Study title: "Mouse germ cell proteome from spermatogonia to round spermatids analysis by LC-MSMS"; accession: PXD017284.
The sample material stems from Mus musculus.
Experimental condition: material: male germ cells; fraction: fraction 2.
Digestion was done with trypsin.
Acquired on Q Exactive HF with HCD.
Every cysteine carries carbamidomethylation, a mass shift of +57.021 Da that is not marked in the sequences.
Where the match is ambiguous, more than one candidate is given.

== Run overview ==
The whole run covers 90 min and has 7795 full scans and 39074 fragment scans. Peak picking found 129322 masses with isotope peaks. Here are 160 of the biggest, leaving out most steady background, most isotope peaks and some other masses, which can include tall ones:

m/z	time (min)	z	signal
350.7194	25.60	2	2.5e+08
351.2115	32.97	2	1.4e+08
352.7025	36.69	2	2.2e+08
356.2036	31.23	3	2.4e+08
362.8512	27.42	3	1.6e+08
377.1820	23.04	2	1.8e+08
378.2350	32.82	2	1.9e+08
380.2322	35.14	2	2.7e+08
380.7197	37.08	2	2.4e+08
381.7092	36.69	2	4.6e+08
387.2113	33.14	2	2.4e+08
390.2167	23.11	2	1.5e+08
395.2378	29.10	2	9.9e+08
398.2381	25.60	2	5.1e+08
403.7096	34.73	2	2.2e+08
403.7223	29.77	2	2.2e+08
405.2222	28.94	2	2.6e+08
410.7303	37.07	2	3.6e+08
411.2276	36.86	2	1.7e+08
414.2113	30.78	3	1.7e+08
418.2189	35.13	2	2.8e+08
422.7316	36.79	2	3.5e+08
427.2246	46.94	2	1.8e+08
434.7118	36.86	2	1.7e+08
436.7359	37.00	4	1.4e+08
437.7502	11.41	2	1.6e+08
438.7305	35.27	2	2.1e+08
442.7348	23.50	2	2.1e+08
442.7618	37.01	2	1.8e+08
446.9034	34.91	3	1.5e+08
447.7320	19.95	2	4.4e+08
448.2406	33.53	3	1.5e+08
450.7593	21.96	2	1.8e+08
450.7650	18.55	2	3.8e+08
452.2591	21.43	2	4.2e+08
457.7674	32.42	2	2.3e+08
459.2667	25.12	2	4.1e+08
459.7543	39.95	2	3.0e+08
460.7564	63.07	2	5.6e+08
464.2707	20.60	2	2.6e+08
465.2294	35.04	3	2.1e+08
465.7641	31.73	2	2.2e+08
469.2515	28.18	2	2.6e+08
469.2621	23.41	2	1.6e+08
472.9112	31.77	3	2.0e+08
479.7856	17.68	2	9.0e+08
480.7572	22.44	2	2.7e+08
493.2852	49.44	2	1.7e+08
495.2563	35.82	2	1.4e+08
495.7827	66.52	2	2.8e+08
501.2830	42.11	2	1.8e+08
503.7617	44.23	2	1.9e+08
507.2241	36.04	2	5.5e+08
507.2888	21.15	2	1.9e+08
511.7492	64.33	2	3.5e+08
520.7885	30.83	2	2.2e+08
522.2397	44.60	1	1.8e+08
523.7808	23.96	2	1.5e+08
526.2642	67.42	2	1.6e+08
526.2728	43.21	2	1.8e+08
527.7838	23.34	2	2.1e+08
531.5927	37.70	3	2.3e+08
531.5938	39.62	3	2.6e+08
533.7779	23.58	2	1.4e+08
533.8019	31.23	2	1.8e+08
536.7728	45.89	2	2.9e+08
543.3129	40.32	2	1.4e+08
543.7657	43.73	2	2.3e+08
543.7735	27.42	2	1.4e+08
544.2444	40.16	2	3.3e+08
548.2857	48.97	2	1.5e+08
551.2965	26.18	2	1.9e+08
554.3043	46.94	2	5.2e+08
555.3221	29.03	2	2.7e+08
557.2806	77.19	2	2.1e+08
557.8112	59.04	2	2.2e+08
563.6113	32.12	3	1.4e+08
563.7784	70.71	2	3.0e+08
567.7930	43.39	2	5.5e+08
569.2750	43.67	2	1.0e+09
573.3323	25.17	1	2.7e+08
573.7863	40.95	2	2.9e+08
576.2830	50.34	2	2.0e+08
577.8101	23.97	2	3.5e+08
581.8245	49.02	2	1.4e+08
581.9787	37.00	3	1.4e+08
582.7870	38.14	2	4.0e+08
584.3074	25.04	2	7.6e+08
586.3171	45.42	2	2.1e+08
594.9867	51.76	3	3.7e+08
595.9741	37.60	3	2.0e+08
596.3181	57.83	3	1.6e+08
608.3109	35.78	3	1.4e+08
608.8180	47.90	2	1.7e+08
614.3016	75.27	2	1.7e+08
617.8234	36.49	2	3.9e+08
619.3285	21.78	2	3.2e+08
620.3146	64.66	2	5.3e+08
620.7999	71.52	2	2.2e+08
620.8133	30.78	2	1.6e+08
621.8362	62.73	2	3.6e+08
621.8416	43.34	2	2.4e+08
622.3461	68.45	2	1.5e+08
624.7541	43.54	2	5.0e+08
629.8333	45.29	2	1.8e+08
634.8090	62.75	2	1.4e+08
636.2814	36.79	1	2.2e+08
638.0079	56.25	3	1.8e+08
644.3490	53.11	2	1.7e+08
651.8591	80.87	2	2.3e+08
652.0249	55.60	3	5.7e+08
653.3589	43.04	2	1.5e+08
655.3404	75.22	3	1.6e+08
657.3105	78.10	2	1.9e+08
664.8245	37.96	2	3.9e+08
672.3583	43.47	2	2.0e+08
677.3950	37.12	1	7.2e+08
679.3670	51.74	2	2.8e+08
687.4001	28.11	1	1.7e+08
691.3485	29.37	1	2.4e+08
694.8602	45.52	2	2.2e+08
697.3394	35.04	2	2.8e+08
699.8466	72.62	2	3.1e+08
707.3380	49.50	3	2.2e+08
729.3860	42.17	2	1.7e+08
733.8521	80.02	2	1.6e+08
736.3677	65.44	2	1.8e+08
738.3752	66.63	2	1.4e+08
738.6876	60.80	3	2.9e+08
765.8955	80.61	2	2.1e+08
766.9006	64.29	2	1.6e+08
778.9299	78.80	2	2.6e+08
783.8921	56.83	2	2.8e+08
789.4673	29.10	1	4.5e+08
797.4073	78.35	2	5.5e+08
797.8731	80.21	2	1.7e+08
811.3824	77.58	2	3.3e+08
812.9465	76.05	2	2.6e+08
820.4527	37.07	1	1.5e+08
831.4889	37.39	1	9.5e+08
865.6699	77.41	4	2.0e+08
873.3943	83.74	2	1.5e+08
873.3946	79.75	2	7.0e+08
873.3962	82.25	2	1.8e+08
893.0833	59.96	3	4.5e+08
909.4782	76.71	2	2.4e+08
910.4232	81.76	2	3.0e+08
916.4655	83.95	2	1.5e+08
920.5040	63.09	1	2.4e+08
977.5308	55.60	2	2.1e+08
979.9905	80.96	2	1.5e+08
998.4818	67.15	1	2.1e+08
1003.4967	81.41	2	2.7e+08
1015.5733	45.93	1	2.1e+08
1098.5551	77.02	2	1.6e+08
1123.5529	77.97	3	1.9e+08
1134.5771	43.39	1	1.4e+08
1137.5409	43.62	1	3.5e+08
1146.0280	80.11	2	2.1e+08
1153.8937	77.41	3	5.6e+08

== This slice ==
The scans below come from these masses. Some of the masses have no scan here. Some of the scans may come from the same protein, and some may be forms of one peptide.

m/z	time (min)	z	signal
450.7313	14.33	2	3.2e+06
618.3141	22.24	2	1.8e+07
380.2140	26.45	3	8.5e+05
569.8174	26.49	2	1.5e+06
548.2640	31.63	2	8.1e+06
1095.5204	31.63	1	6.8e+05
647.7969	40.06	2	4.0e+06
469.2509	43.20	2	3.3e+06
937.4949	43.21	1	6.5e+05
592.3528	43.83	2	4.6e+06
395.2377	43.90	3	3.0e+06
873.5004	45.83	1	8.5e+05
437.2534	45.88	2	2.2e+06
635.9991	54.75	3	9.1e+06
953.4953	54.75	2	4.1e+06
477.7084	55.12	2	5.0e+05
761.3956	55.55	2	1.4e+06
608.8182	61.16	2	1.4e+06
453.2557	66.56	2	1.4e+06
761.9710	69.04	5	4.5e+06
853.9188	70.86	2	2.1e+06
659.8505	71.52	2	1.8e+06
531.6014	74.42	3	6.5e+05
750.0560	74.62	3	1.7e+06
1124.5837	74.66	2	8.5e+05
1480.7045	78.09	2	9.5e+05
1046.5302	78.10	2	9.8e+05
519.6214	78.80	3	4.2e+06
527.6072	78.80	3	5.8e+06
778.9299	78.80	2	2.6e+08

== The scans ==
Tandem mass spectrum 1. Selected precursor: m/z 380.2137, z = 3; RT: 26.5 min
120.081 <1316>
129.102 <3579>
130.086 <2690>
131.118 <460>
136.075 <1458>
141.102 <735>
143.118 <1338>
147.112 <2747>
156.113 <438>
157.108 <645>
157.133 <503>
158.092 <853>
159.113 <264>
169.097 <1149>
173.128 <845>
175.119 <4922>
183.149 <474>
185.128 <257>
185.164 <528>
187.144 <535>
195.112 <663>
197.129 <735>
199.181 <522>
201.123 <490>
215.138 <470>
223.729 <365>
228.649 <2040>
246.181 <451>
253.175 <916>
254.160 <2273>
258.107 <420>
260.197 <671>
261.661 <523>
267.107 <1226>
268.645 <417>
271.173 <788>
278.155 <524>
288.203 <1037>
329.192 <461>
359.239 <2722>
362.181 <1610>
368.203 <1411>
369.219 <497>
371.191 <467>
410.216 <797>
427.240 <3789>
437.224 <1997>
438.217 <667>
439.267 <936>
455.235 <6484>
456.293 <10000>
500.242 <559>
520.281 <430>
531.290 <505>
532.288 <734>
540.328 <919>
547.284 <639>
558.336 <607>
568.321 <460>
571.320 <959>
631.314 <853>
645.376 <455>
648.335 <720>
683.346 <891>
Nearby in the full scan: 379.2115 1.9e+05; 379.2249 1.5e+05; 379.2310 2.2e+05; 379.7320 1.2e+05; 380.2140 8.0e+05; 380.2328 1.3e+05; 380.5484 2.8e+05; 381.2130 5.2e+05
Interpreted peaks:
y4 456.29
b4 455.24
y1 175.12
a4 427.24
y3 359.24
b2 254.16
y4²⁺ 228.65
b4-H2O 437.22
b3 368.20
int PA 169.10
y2 288.20
y5 571.32
y4-NH3 439.27
a5 540.33
b6 683.35
y1-NH3 158.09
int SI-CO 173.13
y2-NH3 271.17
int PA-CO 141.10
y1-H2O 157.11
int AL-CO 157.13
int SI 201.12
b5 568.32
int AL 185.13
Ranked matches:
1. RPNSIDPALR (0.99)
Protein: Transitional endoplasmic reticulum ATPase (Vcp, Q01853)

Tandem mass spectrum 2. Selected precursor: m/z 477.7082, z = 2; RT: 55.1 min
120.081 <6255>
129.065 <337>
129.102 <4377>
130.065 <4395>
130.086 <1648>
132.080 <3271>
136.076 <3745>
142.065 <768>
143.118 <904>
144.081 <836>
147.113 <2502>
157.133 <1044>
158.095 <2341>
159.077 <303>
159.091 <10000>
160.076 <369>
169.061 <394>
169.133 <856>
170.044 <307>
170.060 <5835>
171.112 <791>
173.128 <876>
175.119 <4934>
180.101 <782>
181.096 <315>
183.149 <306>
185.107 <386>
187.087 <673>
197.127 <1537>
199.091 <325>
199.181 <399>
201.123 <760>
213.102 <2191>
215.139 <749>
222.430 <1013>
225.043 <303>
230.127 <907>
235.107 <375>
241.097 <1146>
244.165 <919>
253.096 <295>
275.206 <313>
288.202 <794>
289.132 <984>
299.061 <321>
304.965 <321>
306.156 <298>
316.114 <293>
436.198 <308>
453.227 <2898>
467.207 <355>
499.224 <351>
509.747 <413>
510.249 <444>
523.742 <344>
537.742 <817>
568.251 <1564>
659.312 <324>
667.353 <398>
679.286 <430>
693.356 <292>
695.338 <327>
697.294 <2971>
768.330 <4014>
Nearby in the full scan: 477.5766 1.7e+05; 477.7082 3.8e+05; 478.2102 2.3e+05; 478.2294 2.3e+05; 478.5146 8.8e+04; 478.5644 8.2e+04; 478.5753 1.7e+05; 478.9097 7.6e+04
Interpreted peaks:
W immonium 159.09
F immonium 120.08
y1 175.12
y6 768.33
y5 697.29
y3 453.23
y1-NH3 158.10
y4 568.25
y2-NH3 289.13
a2 230.13
y5-H2O 679.29
y3-NH3 436.20
y2 306.16
int AED 316.11
Ranked matches:
1. WAEDFMR (0.99)
Protein: DNA replication ATP-dependent helicase/nuclease DNA2 (Dna2, Q6ZQJ5)

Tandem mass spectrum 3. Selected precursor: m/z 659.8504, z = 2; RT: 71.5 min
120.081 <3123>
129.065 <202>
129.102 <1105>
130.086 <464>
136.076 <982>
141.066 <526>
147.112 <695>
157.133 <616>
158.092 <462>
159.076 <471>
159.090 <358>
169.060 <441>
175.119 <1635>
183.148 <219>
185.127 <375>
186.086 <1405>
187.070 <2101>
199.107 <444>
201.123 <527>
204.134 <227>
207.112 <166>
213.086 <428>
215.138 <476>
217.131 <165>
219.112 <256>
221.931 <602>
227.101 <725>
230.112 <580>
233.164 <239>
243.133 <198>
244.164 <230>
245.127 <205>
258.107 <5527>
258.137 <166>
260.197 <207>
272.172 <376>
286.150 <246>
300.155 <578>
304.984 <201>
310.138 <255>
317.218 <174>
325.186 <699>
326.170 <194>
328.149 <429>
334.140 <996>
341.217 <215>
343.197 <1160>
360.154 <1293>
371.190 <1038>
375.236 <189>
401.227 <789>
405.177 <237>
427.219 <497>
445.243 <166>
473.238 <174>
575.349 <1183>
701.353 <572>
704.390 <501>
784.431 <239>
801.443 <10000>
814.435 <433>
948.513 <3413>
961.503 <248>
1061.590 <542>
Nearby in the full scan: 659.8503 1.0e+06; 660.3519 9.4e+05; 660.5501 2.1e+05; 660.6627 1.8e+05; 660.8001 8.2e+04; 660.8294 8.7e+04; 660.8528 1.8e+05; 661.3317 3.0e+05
Interpreted peaks:
y7 801.44
b3 258.11
y8 948.51
F immonium 120.08
b2 187.07
y1 175.12
y5 575.35
a4 343.20
b4 371.19
y7²⁺ 401.23
int PE 227.10
int AL-CO 157.13
a3 230.11
int DAL 300.16
y9 1061.59
int TV 201.12
y6 704.39
int PETV 427.22
a2 159.08
y1-NH3 158.09
int PE-CO 199.11
b2-H2O 169.06
int PET 328.15
int AL 185.13
int PET-H2O 310.14
y2-NH3 245.13
y3 375.24
Ranked matches:
1. ADALFPETVLSR (0.99)
Protein: DNA replication ATP-dependent helicase/nuclease DNA2 (Dna2, Q6ZQJ5)

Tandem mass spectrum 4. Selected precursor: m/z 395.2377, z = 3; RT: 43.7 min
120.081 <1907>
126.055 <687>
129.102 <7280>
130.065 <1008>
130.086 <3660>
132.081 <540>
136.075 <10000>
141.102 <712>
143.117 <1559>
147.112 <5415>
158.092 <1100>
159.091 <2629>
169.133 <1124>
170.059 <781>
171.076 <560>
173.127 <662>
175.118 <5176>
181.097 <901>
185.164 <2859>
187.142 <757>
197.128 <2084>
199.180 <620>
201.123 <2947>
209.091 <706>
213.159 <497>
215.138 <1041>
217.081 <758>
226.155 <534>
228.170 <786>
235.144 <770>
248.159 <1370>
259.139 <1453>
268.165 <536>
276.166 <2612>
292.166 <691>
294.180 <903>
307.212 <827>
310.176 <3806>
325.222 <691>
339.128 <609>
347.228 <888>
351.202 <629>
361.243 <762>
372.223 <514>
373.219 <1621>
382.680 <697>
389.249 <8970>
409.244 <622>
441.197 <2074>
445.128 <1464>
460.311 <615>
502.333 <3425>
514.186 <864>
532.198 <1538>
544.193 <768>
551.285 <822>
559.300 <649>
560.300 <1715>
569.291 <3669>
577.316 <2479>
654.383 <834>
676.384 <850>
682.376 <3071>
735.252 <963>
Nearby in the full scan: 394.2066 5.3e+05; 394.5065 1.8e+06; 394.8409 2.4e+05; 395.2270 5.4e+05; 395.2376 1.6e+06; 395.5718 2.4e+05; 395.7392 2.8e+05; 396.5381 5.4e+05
Interpreted peaks:
y3 389.25
y1 175.12
b5 569.29
y4 502.33
b6 682.38
y2 276.17
int PVED 441.20
y2-NH3 259.14
y1-NH3 158.09
a6 654.38
b3-H2O 307.21
b5-H2O 551.29
b3 325.22
b2 226.16
y3-NH3 372.22
Ranked matches:
1. KPVEDIILTR (0.99)
Protein: Gamma-tubulin complex component 2 (Tubgcp2, Q921G8)

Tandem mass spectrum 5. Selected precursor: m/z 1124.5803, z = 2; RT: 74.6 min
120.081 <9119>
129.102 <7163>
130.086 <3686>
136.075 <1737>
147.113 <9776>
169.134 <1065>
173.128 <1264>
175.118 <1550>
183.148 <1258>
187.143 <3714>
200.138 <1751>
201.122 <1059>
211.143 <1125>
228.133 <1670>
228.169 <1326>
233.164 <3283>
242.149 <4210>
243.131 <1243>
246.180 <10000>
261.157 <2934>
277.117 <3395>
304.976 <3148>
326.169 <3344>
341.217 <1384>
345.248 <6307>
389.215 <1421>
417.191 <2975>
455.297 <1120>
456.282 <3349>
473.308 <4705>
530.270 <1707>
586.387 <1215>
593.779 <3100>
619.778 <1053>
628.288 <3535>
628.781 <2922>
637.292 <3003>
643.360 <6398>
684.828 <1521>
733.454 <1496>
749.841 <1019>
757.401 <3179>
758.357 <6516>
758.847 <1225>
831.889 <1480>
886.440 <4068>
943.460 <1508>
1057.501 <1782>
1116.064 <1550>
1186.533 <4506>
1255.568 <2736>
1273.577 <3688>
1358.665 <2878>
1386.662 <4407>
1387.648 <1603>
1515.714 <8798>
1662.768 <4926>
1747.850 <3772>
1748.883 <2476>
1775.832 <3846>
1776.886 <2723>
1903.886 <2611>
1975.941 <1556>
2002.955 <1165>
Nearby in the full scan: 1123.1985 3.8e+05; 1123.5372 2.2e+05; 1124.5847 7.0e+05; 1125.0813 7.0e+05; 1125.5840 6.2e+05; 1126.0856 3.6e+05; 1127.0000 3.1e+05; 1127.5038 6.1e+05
Interpreted peaks:
y2 246.18
y1 147.11
F immonium 120.08
b13 1515.71
y1-H2O 129.10
b13²⁺ 758.36
b5 643.36
y3 345.25
b14 1662.77
y4 473.31
b10 1186.53
b12 1386.66
int IQ 242.15
b7 886.44
b15 1775.83
a15 1747.85
b11 1273.58
y1-NH3 130.09
b11-H2O²⁺ 628.29
int EF 277.12
y4-NH3 456.28
int FI-CO 233.16
b6 757.40
b10²⁺ 593.78
b11²⁺ 637.29
b3 417.19
int FI 261.16
b11-NH3²⁺ 628.78
a12 1358.67
b11-H2O 1255.57
b16 1903.89
b9 1057.50
int IN-CO 200.14
b4 530.27
int IN 228.13
parent-NH3²⁺ 1116.06
b12-H2O²⁺ 684.83
b8 943.46
y6 733.45
b14²⁺ 831.89
int FIQ 389.22
int IIN 341.22
y2-H2O 228.17
int SI-CO 173.13
int EI 243.13
y5 586.39
b17 2002.96
y4-H2O 455.30
int SI 201.12
b13-NH3²⁺ 749.84
Ranked matches:
1. RMEIINEGNESIEFIQVVK (0.99)
Protein: Rac GTPase-activating protein 1 (Racgap1, Q9WVM1)

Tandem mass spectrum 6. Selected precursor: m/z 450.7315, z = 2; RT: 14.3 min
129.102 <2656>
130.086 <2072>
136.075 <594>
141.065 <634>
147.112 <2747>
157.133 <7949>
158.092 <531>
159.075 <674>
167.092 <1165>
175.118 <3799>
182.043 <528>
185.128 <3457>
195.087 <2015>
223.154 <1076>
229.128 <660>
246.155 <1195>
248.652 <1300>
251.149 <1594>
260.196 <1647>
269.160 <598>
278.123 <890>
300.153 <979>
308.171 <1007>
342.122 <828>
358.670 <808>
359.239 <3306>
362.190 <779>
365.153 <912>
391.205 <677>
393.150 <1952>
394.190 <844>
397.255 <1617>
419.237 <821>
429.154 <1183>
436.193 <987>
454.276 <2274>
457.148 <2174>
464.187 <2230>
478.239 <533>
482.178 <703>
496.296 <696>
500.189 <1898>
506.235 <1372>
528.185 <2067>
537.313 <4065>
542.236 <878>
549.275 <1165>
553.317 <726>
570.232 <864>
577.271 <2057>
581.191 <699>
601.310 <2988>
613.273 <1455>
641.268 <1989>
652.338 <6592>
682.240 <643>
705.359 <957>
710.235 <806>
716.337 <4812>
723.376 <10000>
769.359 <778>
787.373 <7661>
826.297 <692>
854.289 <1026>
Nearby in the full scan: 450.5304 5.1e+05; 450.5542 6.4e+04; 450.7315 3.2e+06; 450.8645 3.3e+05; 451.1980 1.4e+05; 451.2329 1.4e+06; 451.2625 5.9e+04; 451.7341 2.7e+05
Interpreted peaks:
y7-CH4SO 723.38
a2 157.13
y7 787.37
y6-CH4SO 652.34
y6 716.34
y5-CH4SO 537.31
b2 185.13
y5 601.31
y1 147.11
y1-H2O 129.10
y4 454.28
int DM[Oxidation]GH 457.15
y1-NH3 130.09
b6-CH4SO 577.27
b6 641.27
y2 260.20
y3 397.26
a6 613.27
int GHL 308.17
b3 300.15
y7²⁺ 394.19
int M[Oxidation]GH 342.12
y6²⁺ 358.67
y7-CH4SO²⁺ 362.19
y7-H2O 769.36
Ranked matches:
1. IADM[Oxidation]GHLK (0.99)
Protein: Proliferating cell nuclear antigen (Pcna, P17918) (or a close relative)

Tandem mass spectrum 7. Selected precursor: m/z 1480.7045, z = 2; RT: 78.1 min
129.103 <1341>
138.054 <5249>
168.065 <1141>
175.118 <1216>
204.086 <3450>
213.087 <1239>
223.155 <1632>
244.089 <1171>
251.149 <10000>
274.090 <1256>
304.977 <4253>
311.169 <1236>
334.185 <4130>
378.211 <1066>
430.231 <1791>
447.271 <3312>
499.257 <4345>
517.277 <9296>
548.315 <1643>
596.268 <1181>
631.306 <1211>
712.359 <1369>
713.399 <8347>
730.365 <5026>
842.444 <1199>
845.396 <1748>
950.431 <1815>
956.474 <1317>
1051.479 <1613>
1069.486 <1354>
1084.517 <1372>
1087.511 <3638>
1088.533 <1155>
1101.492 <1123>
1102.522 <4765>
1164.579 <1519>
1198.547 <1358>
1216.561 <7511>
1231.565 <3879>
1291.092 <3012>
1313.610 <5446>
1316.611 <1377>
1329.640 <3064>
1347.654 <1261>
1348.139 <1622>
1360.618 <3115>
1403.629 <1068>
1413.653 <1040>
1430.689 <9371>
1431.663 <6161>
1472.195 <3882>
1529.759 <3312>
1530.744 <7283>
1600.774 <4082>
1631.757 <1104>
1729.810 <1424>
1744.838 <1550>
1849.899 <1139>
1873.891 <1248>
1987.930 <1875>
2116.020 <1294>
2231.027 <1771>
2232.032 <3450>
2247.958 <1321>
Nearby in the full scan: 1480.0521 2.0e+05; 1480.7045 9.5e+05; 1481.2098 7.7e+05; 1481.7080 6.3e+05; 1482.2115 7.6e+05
Interpreted peaks:
int HL 251.15
y12 1430.69
y4 517.28
y6 713.40
y10 1216.56
b14 1530.74
b13 1431.66
b7 730.37
b10 1102.52
b5-H2O 499.26
int PVH 334.19
y14 1600.77
parent-NH3²⁺ 1472.20
b11 1231.57
y9 1087.51
y19 isotope 2232.03
int PVHL 447.27
y13 1529.76
b12 1360.62
y11 1329.64
b23²⁺ 1291.09
y17 1987.93
b4 430.23
y19 2231.03
b8 845.40
int PVHLT 548.32
int HL-CO 223.16
b19-NH3²⁺ 1051.48
b16 1744.84
y15 1729.81
y23²⁺ 1316.61
b10-H2O 1084.52
b7-H2O 712.36
y10-H2O 1198.55
y9-H2O 1069.49
y8 956.47
y18 2116.02
b24²⁺ 1347.65
b17 1873.89
b3-H2O 311.17
b6 631.31
y7 842.44
int NE 244.09
b15 1631.76
b13-H2O 1413.65
Ranked matches:
1. LSQTSNVDKEEEAVTIEMNEPVHLTF (0.99)
Protein: Proliferating cell nuclear antigen (Pcna, P17918)

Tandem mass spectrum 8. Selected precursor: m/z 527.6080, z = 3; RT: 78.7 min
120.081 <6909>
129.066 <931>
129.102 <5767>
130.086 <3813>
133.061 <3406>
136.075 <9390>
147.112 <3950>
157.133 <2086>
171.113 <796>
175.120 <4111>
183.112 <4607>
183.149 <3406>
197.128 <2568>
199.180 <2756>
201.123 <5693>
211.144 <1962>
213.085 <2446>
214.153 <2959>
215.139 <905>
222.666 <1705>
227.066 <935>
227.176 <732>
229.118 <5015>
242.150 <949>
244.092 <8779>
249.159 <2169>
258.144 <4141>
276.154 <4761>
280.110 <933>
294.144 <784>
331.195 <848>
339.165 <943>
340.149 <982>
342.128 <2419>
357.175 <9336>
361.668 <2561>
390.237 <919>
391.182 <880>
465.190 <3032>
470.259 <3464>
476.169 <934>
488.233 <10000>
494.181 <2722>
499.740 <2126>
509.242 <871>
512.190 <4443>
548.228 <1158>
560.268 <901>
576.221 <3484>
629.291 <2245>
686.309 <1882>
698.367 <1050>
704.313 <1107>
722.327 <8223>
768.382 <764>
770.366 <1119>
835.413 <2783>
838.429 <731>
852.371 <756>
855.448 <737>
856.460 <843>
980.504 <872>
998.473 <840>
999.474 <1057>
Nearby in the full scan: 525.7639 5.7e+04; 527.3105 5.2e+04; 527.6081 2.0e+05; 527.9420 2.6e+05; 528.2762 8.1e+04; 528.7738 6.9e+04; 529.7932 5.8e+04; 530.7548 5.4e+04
Interpreted peaks: no ion series assigned
Ranked matches: not identified

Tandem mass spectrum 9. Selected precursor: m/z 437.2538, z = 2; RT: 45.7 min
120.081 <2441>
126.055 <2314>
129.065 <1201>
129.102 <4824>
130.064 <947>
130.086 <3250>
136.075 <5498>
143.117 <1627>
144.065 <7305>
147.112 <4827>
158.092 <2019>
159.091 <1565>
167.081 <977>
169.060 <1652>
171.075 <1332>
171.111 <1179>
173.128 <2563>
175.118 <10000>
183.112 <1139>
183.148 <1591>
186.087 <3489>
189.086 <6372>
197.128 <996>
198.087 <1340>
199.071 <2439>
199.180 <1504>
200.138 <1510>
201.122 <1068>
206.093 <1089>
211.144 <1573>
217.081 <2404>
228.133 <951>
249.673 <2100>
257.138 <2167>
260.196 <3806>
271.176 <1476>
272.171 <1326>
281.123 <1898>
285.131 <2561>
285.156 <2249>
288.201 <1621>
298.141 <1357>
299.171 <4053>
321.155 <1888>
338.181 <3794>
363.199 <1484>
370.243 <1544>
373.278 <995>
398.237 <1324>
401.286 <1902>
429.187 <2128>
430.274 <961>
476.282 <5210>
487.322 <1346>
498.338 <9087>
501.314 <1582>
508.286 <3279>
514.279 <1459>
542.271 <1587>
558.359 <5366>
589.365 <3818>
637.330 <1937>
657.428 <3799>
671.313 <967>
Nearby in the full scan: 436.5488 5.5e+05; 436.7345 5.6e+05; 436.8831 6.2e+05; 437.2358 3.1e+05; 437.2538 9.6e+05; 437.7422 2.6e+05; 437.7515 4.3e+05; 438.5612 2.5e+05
Interpreted peaks:
a2 189.09
y5 558.36
y1 147.11
y1-H2O 129.10
int ANI 299.17
y2 260.20
y6 657.43
y1-NH3 130.09
b2-H2O 199.07
b2 217.08
int VAN 285.16
b3-H2O 298.14
y4 487.32
int VANI 398.24
y3 373.28
Ranked matches:
1. DTVANILK (0.99)
Protein: DNA replication ATP-dependent helicase/nuclease DNA2 (Dna2, Q6ZQJ5)

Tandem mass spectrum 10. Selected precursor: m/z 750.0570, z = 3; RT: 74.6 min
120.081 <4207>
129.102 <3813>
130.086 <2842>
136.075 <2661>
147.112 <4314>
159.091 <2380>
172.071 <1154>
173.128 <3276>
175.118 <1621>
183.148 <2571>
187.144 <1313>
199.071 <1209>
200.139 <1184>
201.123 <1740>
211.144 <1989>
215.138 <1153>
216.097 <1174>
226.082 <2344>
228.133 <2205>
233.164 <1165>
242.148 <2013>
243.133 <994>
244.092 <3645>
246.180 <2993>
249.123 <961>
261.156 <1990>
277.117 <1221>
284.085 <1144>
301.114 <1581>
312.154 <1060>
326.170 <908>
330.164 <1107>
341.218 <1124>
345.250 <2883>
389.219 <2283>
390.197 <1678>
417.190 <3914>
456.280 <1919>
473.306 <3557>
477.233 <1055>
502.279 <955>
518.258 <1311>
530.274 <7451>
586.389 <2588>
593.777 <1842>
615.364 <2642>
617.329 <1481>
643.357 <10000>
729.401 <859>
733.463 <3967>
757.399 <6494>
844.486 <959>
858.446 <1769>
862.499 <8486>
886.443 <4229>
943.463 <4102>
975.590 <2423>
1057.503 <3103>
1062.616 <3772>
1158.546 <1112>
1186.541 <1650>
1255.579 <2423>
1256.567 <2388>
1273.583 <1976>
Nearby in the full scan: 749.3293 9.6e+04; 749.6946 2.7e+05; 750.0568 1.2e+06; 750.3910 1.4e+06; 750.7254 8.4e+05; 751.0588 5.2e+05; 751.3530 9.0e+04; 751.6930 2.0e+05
The same neutral mass as scan 5, at another charge and at about the same time. The peaks in common include scan 5's b10²⁺, b11, y1, y2, y3, y4, y5 and y6.
Interpreted peaks:
b5 643.36
y7 862.50
b4 530.27
b6 757.40
y1 147.11
b7 886.44
F immonium 120.08
b8 943.46
y6 733.46
b3 417.19
y1-H2O 129.10
y9 1062.62
int NE 244.09
y4 473.31
y3²⁺ 173.13
b9 1057.50
y2 246.18
y3 345.25
y1-NH3 130.09
a5 615.36
y5 586.39
y8 975.59
b11-H2O 1255.58
int NE-H2O 226.08
int FIQ 389.22
int IN 228.13
int IQ 242.15
b11 1273.58
y4-NH3 456.28
b10²⁺ 593.78
a7 858.45
int SI 201.12
b10 1186.54
int NEG 301.11
int EFIQ 518.26
int EF 277.12
int IN-CO 200.14
int NE-CO 216.10
int GN 172.07
int EI-CO 215.14
int IIN 341.22
a10 1158.55
int ESI 330.16
int ESI-H2O 312.15
int SIEF 477.23
int EI 243.13
int EF-CO 249.12
y7-H2O 844.49
a4 502.28
a6 729.40
Ranked matches:
1. RMEIINEGNESIEFIQVVK (0.99)
Protein: Rac GTPase-activating protein 1 (Racgap1, Q9WVM1)

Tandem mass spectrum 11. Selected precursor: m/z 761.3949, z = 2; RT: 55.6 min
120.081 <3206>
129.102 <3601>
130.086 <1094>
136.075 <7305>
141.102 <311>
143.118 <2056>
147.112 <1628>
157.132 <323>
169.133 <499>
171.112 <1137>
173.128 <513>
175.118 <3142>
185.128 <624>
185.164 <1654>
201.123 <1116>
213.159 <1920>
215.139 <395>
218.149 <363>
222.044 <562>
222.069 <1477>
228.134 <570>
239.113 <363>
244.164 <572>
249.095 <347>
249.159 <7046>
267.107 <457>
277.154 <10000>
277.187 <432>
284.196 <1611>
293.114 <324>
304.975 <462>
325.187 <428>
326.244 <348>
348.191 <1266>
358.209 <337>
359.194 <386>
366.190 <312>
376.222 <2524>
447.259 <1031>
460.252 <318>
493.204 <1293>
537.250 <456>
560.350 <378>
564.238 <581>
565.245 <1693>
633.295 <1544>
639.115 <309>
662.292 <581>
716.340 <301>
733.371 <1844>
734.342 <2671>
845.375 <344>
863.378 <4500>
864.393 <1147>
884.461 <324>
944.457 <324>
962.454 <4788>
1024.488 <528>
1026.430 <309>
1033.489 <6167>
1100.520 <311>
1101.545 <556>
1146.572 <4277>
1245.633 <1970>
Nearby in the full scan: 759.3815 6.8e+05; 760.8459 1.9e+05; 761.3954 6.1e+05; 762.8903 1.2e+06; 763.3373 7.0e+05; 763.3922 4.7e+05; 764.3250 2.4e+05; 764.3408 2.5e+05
Interpreted peaks:
b2 277.15
Y immonium 136.08
a2 249.16
y9 1033.49
y8 962.45
y7 863.38
y10 1146.57
y1 175.12
y6 734.34
b3 376.22
int AV-CO 143.12
y11 1245.63
int LV 213.16
int LV-CO 185.16
int VLA 284.20
y5 633.30
int AV 171.11
int LA 185.13
b5 560.35
int LVL 326.24
y7-H2O 845.38
b3-H2O 358.21
int LA-CO 157.13
Ranked matches:
1. YLVLAVETSQNER (0.99)
Protein: DNA replication ATP-dependent helicase/nuclease DNA2 (Dna2, Q6ZQJ5)

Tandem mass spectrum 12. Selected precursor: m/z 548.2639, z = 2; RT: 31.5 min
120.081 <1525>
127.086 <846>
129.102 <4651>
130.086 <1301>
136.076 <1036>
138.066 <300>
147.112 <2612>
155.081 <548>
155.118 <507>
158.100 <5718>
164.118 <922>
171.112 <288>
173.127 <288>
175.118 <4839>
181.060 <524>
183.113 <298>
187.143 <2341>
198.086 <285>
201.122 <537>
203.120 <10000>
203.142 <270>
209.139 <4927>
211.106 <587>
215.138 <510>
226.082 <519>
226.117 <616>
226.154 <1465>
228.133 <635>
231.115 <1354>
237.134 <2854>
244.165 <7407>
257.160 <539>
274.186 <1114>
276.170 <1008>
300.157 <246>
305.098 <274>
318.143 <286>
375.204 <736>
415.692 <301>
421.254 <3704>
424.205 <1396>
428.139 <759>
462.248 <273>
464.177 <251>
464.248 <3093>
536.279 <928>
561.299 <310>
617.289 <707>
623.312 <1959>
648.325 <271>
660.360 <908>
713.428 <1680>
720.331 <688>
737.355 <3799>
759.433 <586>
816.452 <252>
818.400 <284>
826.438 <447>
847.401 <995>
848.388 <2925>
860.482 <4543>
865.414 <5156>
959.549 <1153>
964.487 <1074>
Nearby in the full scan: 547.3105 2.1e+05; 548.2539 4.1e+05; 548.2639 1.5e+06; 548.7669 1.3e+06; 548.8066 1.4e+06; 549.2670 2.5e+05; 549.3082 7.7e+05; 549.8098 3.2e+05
Interpreted peaks:
a2 203.12
y7 865.41
y1 175.12
y6 737.36
y3 421.25
y7-NH3 848.39
y5 623.31
F immonium 120.08
y7-H2O²⁺ 424.21
b2 231.12
y2 274.19
y8 964.49
y7-H2O 847.40
y4 536.28
y6-NH3 720.33
int VQ 228.13
y2-NH3 257.16
int NSDF 464.18
Ranked matches:
1. MVQNSDFVR (0.99)
Protein: Peptidyl-prolyl cis-trans isomerase FKBP10 (Fkbp10, Q61576)

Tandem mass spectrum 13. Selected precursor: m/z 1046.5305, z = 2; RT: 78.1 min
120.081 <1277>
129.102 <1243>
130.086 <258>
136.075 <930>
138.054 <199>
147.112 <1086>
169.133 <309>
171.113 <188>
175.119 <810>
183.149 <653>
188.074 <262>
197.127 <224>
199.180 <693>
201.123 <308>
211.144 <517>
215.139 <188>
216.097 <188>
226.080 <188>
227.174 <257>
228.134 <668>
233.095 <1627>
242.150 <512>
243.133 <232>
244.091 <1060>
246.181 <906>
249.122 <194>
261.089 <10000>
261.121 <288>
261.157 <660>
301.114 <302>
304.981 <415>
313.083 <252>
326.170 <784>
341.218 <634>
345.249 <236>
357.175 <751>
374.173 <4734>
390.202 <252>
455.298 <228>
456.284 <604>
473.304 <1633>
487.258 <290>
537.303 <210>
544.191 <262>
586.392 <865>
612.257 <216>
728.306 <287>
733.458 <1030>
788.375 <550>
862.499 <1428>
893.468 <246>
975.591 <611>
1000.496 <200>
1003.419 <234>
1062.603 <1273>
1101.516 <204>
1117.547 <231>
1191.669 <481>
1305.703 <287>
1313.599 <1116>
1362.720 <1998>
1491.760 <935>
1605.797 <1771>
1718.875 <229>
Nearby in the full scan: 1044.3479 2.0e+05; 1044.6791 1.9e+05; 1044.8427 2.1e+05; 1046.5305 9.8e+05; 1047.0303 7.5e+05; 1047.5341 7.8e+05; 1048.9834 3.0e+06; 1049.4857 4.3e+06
Relative to scan 5, the neutral mass is about 156.10 Da lighter. The peaks in common include that scan's y1, y2, y3, y4, y5 and y6. Moved by the same mass: scan 5's b3 to 261.09 (b2 here), b4 to 374.17 (b3 here), b5 to 487.26 (b4 here).
Interpreted peaks:
b2 261.09
b3 374.17
y12 1362.72
y14 1605.80
y4 473.30
a2 233.10
y7 862.50
F immonium 120.08
y9 1062.60
y1-H2O 129.10
y1 147.11
int NE 244.09
y6 733.46
y13 1491.76
y2 246.18
y5 586.39
int INE 357.18
int II-CO 199.18
int IN 228.13
int FI 261.16
int IIN 341.22
y8 975.59
y4-NH3 456.28
int IQ 242.15
y10 1191.67
int SI 201.12
int NEG 301.11
b4 487.26
y11 1305.70
y1-NH3 130.09
int II 227.17
int IEF 390.20
y3 345.25
int EI 243.13
y15 1718.88
y4-H2O 455.30
int NE-CO 216.10
int EI-CO 215.14
int NE-H2O 226.08
Ranked matches:
1. MEIINEGNESIEFIQVVK (0.99)
Protein: Rac GTPase-activating protein 1 (Racgap1, Q9WVM1)

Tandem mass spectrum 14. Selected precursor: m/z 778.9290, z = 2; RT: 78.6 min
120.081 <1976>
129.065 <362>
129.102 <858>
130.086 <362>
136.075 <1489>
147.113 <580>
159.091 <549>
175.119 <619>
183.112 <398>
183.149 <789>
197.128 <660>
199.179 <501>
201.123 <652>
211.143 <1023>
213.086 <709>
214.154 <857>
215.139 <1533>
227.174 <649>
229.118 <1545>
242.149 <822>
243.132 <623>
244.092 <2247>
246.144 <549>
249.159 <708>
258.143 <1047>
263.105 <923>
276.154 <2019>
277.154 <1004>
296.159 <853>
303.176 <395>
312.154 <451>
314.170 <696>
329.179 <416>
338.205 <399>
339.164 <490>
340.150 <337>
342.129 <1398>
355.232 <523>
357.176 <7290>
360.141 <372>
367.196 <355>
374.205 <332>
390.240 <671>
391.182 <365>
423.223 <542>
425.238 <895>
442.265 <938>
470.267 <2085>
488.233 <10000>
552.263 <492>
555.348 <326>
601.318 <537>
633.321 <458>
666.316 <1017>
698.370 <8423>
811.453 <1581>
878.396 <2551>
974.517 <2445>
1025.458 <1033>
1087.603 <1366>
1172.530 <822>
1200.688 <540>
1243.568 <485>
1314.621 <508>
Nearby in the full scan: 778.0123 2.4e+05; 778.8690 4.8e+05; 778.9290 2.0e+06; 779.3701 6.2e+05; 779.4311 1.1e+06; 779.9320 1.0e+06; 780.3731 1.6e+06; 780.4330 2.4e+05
Interpreted peaks:
y4 488.23
y6 698.37
b3 357.18
y8 974.52
int DQ 244.09
y2 276.15
y7 811.45
b2 229.12
Y immonium 136.08
int PDE 342.13
y9 1087.60
y2-H2O 258.14
int IP 211.14
int IY 277.15
y1-H2O 129.10
int QL-CO 214.15
int QL 242.15
int IP-CO 183.15
int PD 213.09
int IY-CO 249.16
int LIY 390.24
a2 201.12
int LI 227.17
y1 147.11
int PLPD 423.22
y10 1200.69
y5 601.32
int QLI 355.23
int LI-CO 199.18
int PLPDE 552.26
b3-H2O 339.16
a3 329.18
y3 391.18
y1-NH3 130.09
b3-NH3 340.15
int YIP 374.21
Ranked matches:
1. LDQLIYIPLPDEK (0.99)
Protein: Transitional endoplasmic reticulum ATPase (Vcp, Q01853)

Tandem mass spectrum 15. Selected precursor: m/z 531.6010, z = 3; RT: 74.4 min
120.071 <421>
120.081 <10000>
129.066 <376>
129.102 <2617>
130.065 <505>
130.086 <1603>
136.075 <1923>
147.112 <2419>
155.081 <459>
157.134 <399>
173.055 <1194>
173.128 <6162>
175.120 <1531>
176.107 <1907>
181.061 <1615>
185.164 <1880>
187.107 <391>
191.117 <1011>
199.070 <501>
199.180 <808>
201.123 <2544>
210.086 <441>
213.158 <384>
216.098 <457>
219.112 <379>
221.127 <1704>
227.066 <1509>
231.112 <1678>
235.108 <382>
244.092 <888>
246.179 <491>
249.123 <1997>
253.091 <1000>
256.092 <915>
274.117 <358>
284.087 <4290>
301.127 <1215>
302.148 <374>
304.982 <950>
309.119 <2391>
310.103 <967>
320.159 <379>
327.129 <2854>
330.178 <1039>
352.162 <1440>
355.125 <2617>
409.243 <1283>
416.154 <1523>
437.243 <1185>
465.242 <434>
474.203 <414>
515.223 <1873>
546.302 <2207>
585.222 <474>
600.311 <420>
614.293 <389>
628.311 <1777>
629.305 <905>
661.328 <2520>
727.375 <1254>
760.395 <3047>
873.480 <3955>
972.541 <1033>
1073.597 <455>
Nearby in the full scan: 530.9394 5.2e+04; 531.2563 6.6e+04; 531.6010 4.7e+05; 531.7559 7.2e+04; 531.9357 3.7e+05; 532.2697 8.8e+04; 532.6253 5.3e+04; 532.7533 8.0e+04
Interpreted peaks:
y8 873.48
y7 760.40
y6 661.33
y1 175.12
y8²⁺ 437.24
Ranked matches:
1. SMEASLTIVAANETR (0.40)
Protein: Protogenin (Prtg, Q2EY15), if the peptide is right

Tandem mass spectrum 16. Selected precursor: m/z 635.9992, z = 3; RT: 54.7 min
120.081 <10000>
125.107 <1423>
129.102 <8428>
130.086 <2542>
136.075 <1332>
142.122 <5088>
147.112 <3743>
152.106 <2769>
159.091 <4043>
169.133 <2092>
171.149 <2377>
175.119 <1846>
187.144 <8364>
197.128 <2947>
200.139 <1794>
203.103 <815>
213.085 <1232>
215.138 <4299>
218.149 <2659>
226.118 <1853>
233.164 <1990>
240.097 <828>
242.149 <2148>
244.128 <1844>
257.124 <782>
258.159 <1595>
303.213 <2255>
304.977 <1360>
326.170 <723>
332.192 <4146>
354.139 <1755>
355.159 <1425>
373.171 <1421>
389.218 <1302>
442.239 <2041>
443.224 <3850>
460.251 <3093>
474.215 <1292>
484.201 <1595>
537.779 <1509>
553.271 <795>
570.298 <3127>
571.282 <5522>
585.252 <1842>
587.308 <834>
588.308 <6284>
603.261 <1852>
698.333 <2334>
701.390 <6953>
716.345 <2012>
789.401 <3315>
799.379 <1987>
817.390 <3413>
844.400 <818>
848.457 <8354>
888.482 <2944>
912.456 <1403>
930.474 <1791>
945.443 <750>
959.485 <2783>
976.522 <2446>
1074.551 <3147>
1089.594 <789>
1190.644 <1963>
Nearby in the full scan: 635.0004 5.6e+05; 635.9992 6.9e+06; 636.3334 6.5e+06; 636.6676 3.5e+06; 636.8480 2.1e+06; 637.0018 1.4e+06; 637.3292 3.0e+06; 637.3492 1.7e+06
Interpreted peaks:
F immonium 120.08
y1-H2O 129.10
a2 187.14
y7 848.46
y6 701.39
y5 588.31
y5-NH3 571.28
b2 215.14
y3 332.19
y4-NH3 443.22
y1 147.11
b7 817.39
a7 789.40
y4 460.25
b2-H2O 197.13
y8-NH3 959.49
y2 218.15
y1-NH3 130.09
y8 976.52
b6-H2O 698.33
int LQ 242.15
y4-H2O 442.24
b6 716.35
b7-H2O 799.38
y10 1190.64
int DK 244.13
y2-H2O 200.14
b8 930.47
int EDK-H2O 355.16
int EDK 373.17
b8-H2O 912.46
int LQF 389.22
int TEDK 474.22
b5 587.31
y9 1089.59
int QQ 257.12
b3-H2O 326.17
Ranked matches:
1. LTEDKETLQFLQQNAK (0.99)
Protein: Gamma-tubulin complex component 2 (Tubgcp2, Q921G8)

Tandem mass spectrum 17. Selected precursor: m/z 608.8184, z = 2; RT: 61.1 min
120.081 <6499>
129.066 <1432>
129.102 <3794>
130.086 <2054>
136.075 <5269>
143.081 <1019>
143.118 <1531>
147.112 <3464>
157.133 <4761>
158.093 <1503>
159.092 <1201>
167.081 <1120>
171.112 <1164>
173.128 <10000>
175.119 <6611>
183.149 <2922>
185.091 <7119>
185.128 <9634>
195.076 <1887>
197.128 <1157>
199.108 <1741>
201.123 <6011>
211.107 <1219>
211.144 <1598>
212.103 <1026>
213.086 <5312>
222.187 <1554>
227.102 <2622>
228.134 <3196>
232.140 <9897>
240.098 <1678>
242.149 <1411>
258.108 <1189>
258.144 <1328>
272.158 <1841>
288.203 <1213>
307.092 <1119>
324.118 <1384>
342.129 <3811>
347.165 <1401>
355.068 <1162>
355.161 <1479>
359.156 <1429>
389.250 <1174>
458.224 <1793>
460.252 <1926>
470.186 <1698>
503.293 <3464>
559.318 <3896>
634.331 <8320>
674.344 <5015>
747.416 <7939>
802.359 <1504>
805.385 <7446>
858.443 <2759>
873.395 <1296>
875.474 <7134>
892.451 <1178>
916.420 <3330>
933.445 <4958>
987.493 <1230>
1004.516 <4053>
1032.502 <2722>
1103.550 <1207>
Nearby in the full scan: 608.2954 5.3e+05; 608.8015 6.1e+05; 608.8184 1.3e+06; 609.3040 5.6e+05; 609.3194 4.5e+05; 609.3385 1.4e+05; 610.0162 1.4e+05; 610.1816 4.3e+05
Interpreted peaks:
y2 232.14
b2 185.13
y7 805.39
y1 175.12
y6 674.34
y8 933.45
a2 157.13
y5 559.32
y8-NH3 916.42
y9 1032.50
y4 460.25
y8-H2O²⁺ 458.22
y1-NH3 158.09
y3 347.17
y10 1103.55
Ranked matches:
1. LAVQMDVLDGR (0.99)
Protein: Tetratricopeptide repeat protein 5 (Ttc5, Q99LG4)
Looks chimeric with: DPEQLMNTLR, charge 2, m/z 608.80; its peaks: b2 213.09, y2 288.20, b3 342.13, y3 389.25, b4 470.19, y4 503.29, y5 634.33, y6 747.42, y7 875.47, y8 1004.52

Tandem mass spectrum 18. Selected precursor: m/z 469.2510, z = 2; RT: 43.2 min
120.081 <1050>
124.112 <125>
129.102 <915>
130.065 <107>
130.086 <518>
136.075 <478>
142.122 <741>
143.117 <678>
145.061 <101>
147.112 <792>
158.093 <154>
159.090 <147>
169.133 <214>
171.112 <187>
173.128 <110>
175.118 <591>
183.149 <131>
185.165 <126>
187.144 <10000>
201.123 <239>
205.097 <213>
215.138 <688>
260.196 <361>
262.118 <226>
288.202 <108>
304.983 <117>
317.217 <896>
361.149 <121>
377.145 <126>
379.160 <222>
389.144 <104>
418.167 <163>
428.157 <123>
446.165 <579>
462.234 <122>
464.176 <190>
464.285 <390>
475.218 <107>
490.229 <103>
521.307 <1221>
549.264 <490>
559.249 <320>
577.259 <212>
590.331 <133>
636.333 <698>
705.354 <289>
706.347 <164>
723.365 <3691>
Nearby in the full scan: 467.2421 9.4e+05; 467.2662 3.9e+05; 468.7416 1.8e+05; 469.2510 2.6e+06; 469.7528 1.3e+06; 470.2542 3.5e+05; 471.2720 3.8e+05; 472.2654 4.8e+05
Interpreted peaks:
a2 187.14
y7 723.37
y5 521.31
F immonium 120.08
y1-H2O 129.10
y3 317.22
y1 147.11
y6 636.33
b2 215.14
int GL-CO 143.12
y1-NH3 130.09
y4 464.29
y2 260.20
y7-H2O 705.35
int IS 201.12
int GFG 262.12
int GF 205.10
int GL 171.11
int N[Deamidated]GFG 377.15
int IS-CO 173.13
Ranked matches:
1. TISN[Deamidated]GFGLK (0.99)
Protein: RAF proto-oncogene serine/threonine-protein kinase (Raf1, Q99N57)

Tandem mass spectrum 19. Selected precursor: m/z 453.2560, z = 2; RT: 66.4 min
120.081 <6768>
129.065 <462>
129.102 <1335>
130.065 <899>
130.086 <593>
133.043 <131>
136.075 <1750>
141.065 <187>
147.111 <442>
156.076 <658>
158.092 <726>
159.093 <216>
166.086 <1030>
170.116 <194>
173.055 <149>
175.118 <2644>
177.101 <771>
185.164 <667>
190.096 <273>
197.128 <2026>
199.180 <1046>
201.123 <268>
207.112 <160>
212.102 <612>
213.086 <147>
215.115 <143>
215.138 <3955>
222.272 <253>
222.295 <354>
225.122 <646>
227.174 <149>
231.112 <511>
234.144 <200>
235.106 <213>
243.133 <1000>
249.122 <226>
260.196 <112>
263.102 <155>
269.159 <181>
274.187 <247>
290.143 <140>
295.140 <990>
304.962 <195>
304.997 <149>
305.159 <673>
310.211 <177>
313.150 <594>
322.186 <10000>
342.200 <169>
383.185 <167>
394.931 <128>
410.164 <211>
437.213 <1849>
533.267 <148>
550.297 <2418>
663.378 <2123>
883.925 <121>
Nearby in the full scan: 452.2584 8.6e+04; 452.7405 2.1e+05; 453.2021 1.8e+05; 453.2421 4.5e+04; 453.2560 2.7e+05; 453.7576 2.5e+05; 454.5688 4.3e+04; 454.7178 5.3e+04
Interpreted peaks:
y2 322.19
F immonium 120.08
a2 215.14
y1 175.12
y4 550.30
y5 663.38
y3 437.21
int LI-CO 199.18
b2 243.13
y1-NH3 158.09
y2-NH3 305.16
b2-H2O 225.12
int DF-CO 235.11
int IID 342.20
int DF 263.10
int LI 227.17
y4-NH3 533.27
Ranked matches:
1. ELIIDFR (0.99)
Protein: DNA replication ATP-dependent helicase/nuclease DNA2 (Dna2, Q6ZQJ5)

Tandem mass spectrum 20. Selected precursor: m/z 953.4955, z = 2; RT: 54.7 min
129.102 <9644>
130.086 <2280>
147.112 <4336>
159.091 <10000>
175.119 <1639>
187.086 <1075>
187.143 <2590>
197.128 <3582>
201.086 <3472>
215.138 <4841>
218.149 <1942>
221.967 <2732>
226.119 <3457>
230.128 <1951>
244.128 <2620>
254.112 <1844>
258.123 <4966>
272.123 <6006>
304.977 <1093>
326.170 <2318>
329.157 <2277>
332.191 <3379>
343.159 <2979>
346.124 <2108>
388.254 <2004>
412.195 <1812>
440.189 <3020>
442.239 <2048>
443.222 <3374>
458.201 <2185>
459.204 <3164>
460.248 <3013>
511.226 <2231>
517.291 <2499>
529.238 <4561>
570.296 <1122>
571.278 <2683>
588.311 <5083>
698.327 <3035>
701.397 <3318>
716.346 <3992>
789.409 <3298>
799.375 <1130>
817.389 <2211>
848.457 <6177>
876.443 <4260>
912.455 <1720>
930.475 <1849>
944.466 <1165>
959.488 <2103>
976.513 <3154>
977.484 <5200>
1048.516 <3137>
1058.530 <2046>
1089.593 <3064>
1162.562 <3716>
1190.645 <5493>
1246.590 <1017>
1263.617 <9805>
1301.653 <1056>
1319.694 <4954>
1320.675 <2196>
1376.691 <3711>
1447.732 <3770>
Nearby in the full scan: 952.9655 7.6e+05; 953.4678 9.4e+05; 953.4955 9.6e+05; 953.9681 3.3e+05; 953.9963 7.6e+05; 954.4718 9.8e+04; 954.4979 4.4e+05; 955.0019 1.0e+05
The same neutral mass as scan 16, at another charge and at about the same time. Shared peaks include scan 16's y3, y4, y5, y6, y7, y8, y9 and y10.
Interpreted peaks:
y1-H2O 129.10
y7 848.46
y10 1190.65
y5 588.31
y11 1319.69
b2 215.14
y1 147.11
b6 716.35
b2-H2O 197.13
y3 332.19
y4-NH3 443.22
y6 701.40
b4 459.20
y8 976.51
y9 1089.59
b6-H2O 698.33
y4 460.25
y5-NH3 571.28
int DK 244.13
a2 187.14
b3-H2O 326.17
y1-NH3 130.09
b7 817.39
int TED 346.12
y8-NH3 959.49
y4-H2O 442.24
b9 1058.53
y2 218.15
b8 930.48
b8-H2O 912.46
b7-H2O 799.38
b11-NH3 1301.65
Ranked matches:
1. LTEDKETLQFLQQNAK (0.99)
Protein: Gamma-tubulin complex component 2 (Tubgcp2, Q921G8)
Looks chimeric with: EAAWAITNATSGGSAEQIK, charge 2, m/z 952.97; its peaks: b2 201.09, b3 272.12, y3 388.25, b4 458.20, b5 529.24, y8 789.41, y9 876.44, y10 977.48, y11 1048.52, y12 1162.56, y13 1263.62, y14 1376.69, y15 1447.73

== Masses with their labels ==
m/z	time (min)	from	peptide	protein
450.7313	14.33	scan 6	IADM[Oxidation]GHLK	Pcna (or a close relative)
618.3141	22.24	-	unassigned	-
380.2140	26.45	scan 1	RPNSIDPALR	Vcp
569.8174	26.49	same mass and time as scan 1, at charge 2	RPNSIDPALR	Vcp
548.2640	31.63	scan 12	MVQNSDFVR	Fkbp10
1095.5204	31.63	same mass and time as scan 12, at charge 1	MVQNSDFVR	Fkbp10
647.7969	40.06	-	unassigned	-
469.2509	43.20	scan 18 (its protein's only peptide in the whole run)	TISN[Deamidated]GFGLK	Raf1 (rests on one peptide)
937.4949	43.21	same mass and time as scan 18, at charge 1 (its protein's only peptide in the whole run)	TISN[Deamidated]GFGLK	Raf1 (rests on one peptide)
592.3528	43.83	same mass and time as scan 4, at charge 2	KPVEDIILTR	Tubgcp2
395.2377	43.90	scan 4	KPVEDIILTR	Tubgcp2
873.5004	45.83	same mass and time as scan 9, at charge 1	DTVANILK	Dna2
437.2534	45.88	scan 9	DTVANILK	Dna2
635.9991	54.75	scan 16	LTEDKETLQFLQQNAK	Tubgcp2
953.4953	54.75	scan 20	LTEDKETLQFLQQNAK	Tubgcp2
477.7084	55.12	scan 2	WAEDFMR	Dna2
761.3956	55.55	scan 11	YLVLAVETSQNER	Dna2
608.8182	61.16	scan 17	LAVQMDVLDGR	Ttc5
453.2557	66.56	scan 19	ELIIDFR	Dna2
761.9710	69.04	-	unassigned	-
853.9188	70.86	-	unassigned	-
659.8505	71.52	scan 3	ADALFPETVLSR	Dna2
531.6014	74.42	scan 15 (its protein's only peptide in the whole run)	SMEASLTIVAANETR (only a guess)	Prtg, if the peptide is right (rests on one peptide)
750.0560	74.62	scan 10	RMEIINEGNESIEFIQVVK	Racgap1
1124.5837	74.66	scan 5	RMEIINEGNESIEFIQVVK	Racgap1
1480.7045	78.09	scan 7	LSQTSNVDKEEEAVTIEMNEPVHLTF	Pcna
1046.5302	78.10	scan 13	MEIINEGNESIEFIQVVK	Racgap1
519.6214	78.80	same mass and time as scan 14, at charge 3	LDQLIYIPLPDEK	Vcp
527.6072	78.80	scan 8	unassigned	-
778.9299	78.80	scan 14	LDQLIYIPLPDEK	Vcp

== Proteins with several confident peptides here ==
- Scans 1 and 14: 2 peptides of Transitional endoplasmic reticulum ATPase (Vcp, Q01853). These scans cover residues 349-358 and 639-651 of its 806 residues.
- Scans 2, 3, 9, 11 and 19: 5 peptides of DNA replication ATP-dependent helicase/nuclease DNA2 (Dna2, Q6ZQJ5). These scans cover residues 31-42, 48-60, 221-227, 594-600 and 618-625 of its 1062 residues.
- Scans 4, 16 and 20: 2 peptides of Gamma-tubulin complex component 2 (Tubgcp2, Q921G8). These scans cover residues 88-103 and 541-550 of its 905 residues.
- Scans 5, 10 and 13: 2 peptides of Rac GTPase-activating protein 1 (Racgap1, Q9WVM1). These scans cover residues 18-36 of its 628 residues.
- Scans 6 and 7: 2 peptides of Proliferating cell nuclear antigen (Pcna, P17918). These scans cover residues 182-207 and 241-248 of its 261 residues. 1 of the peptides could also come from a close relative.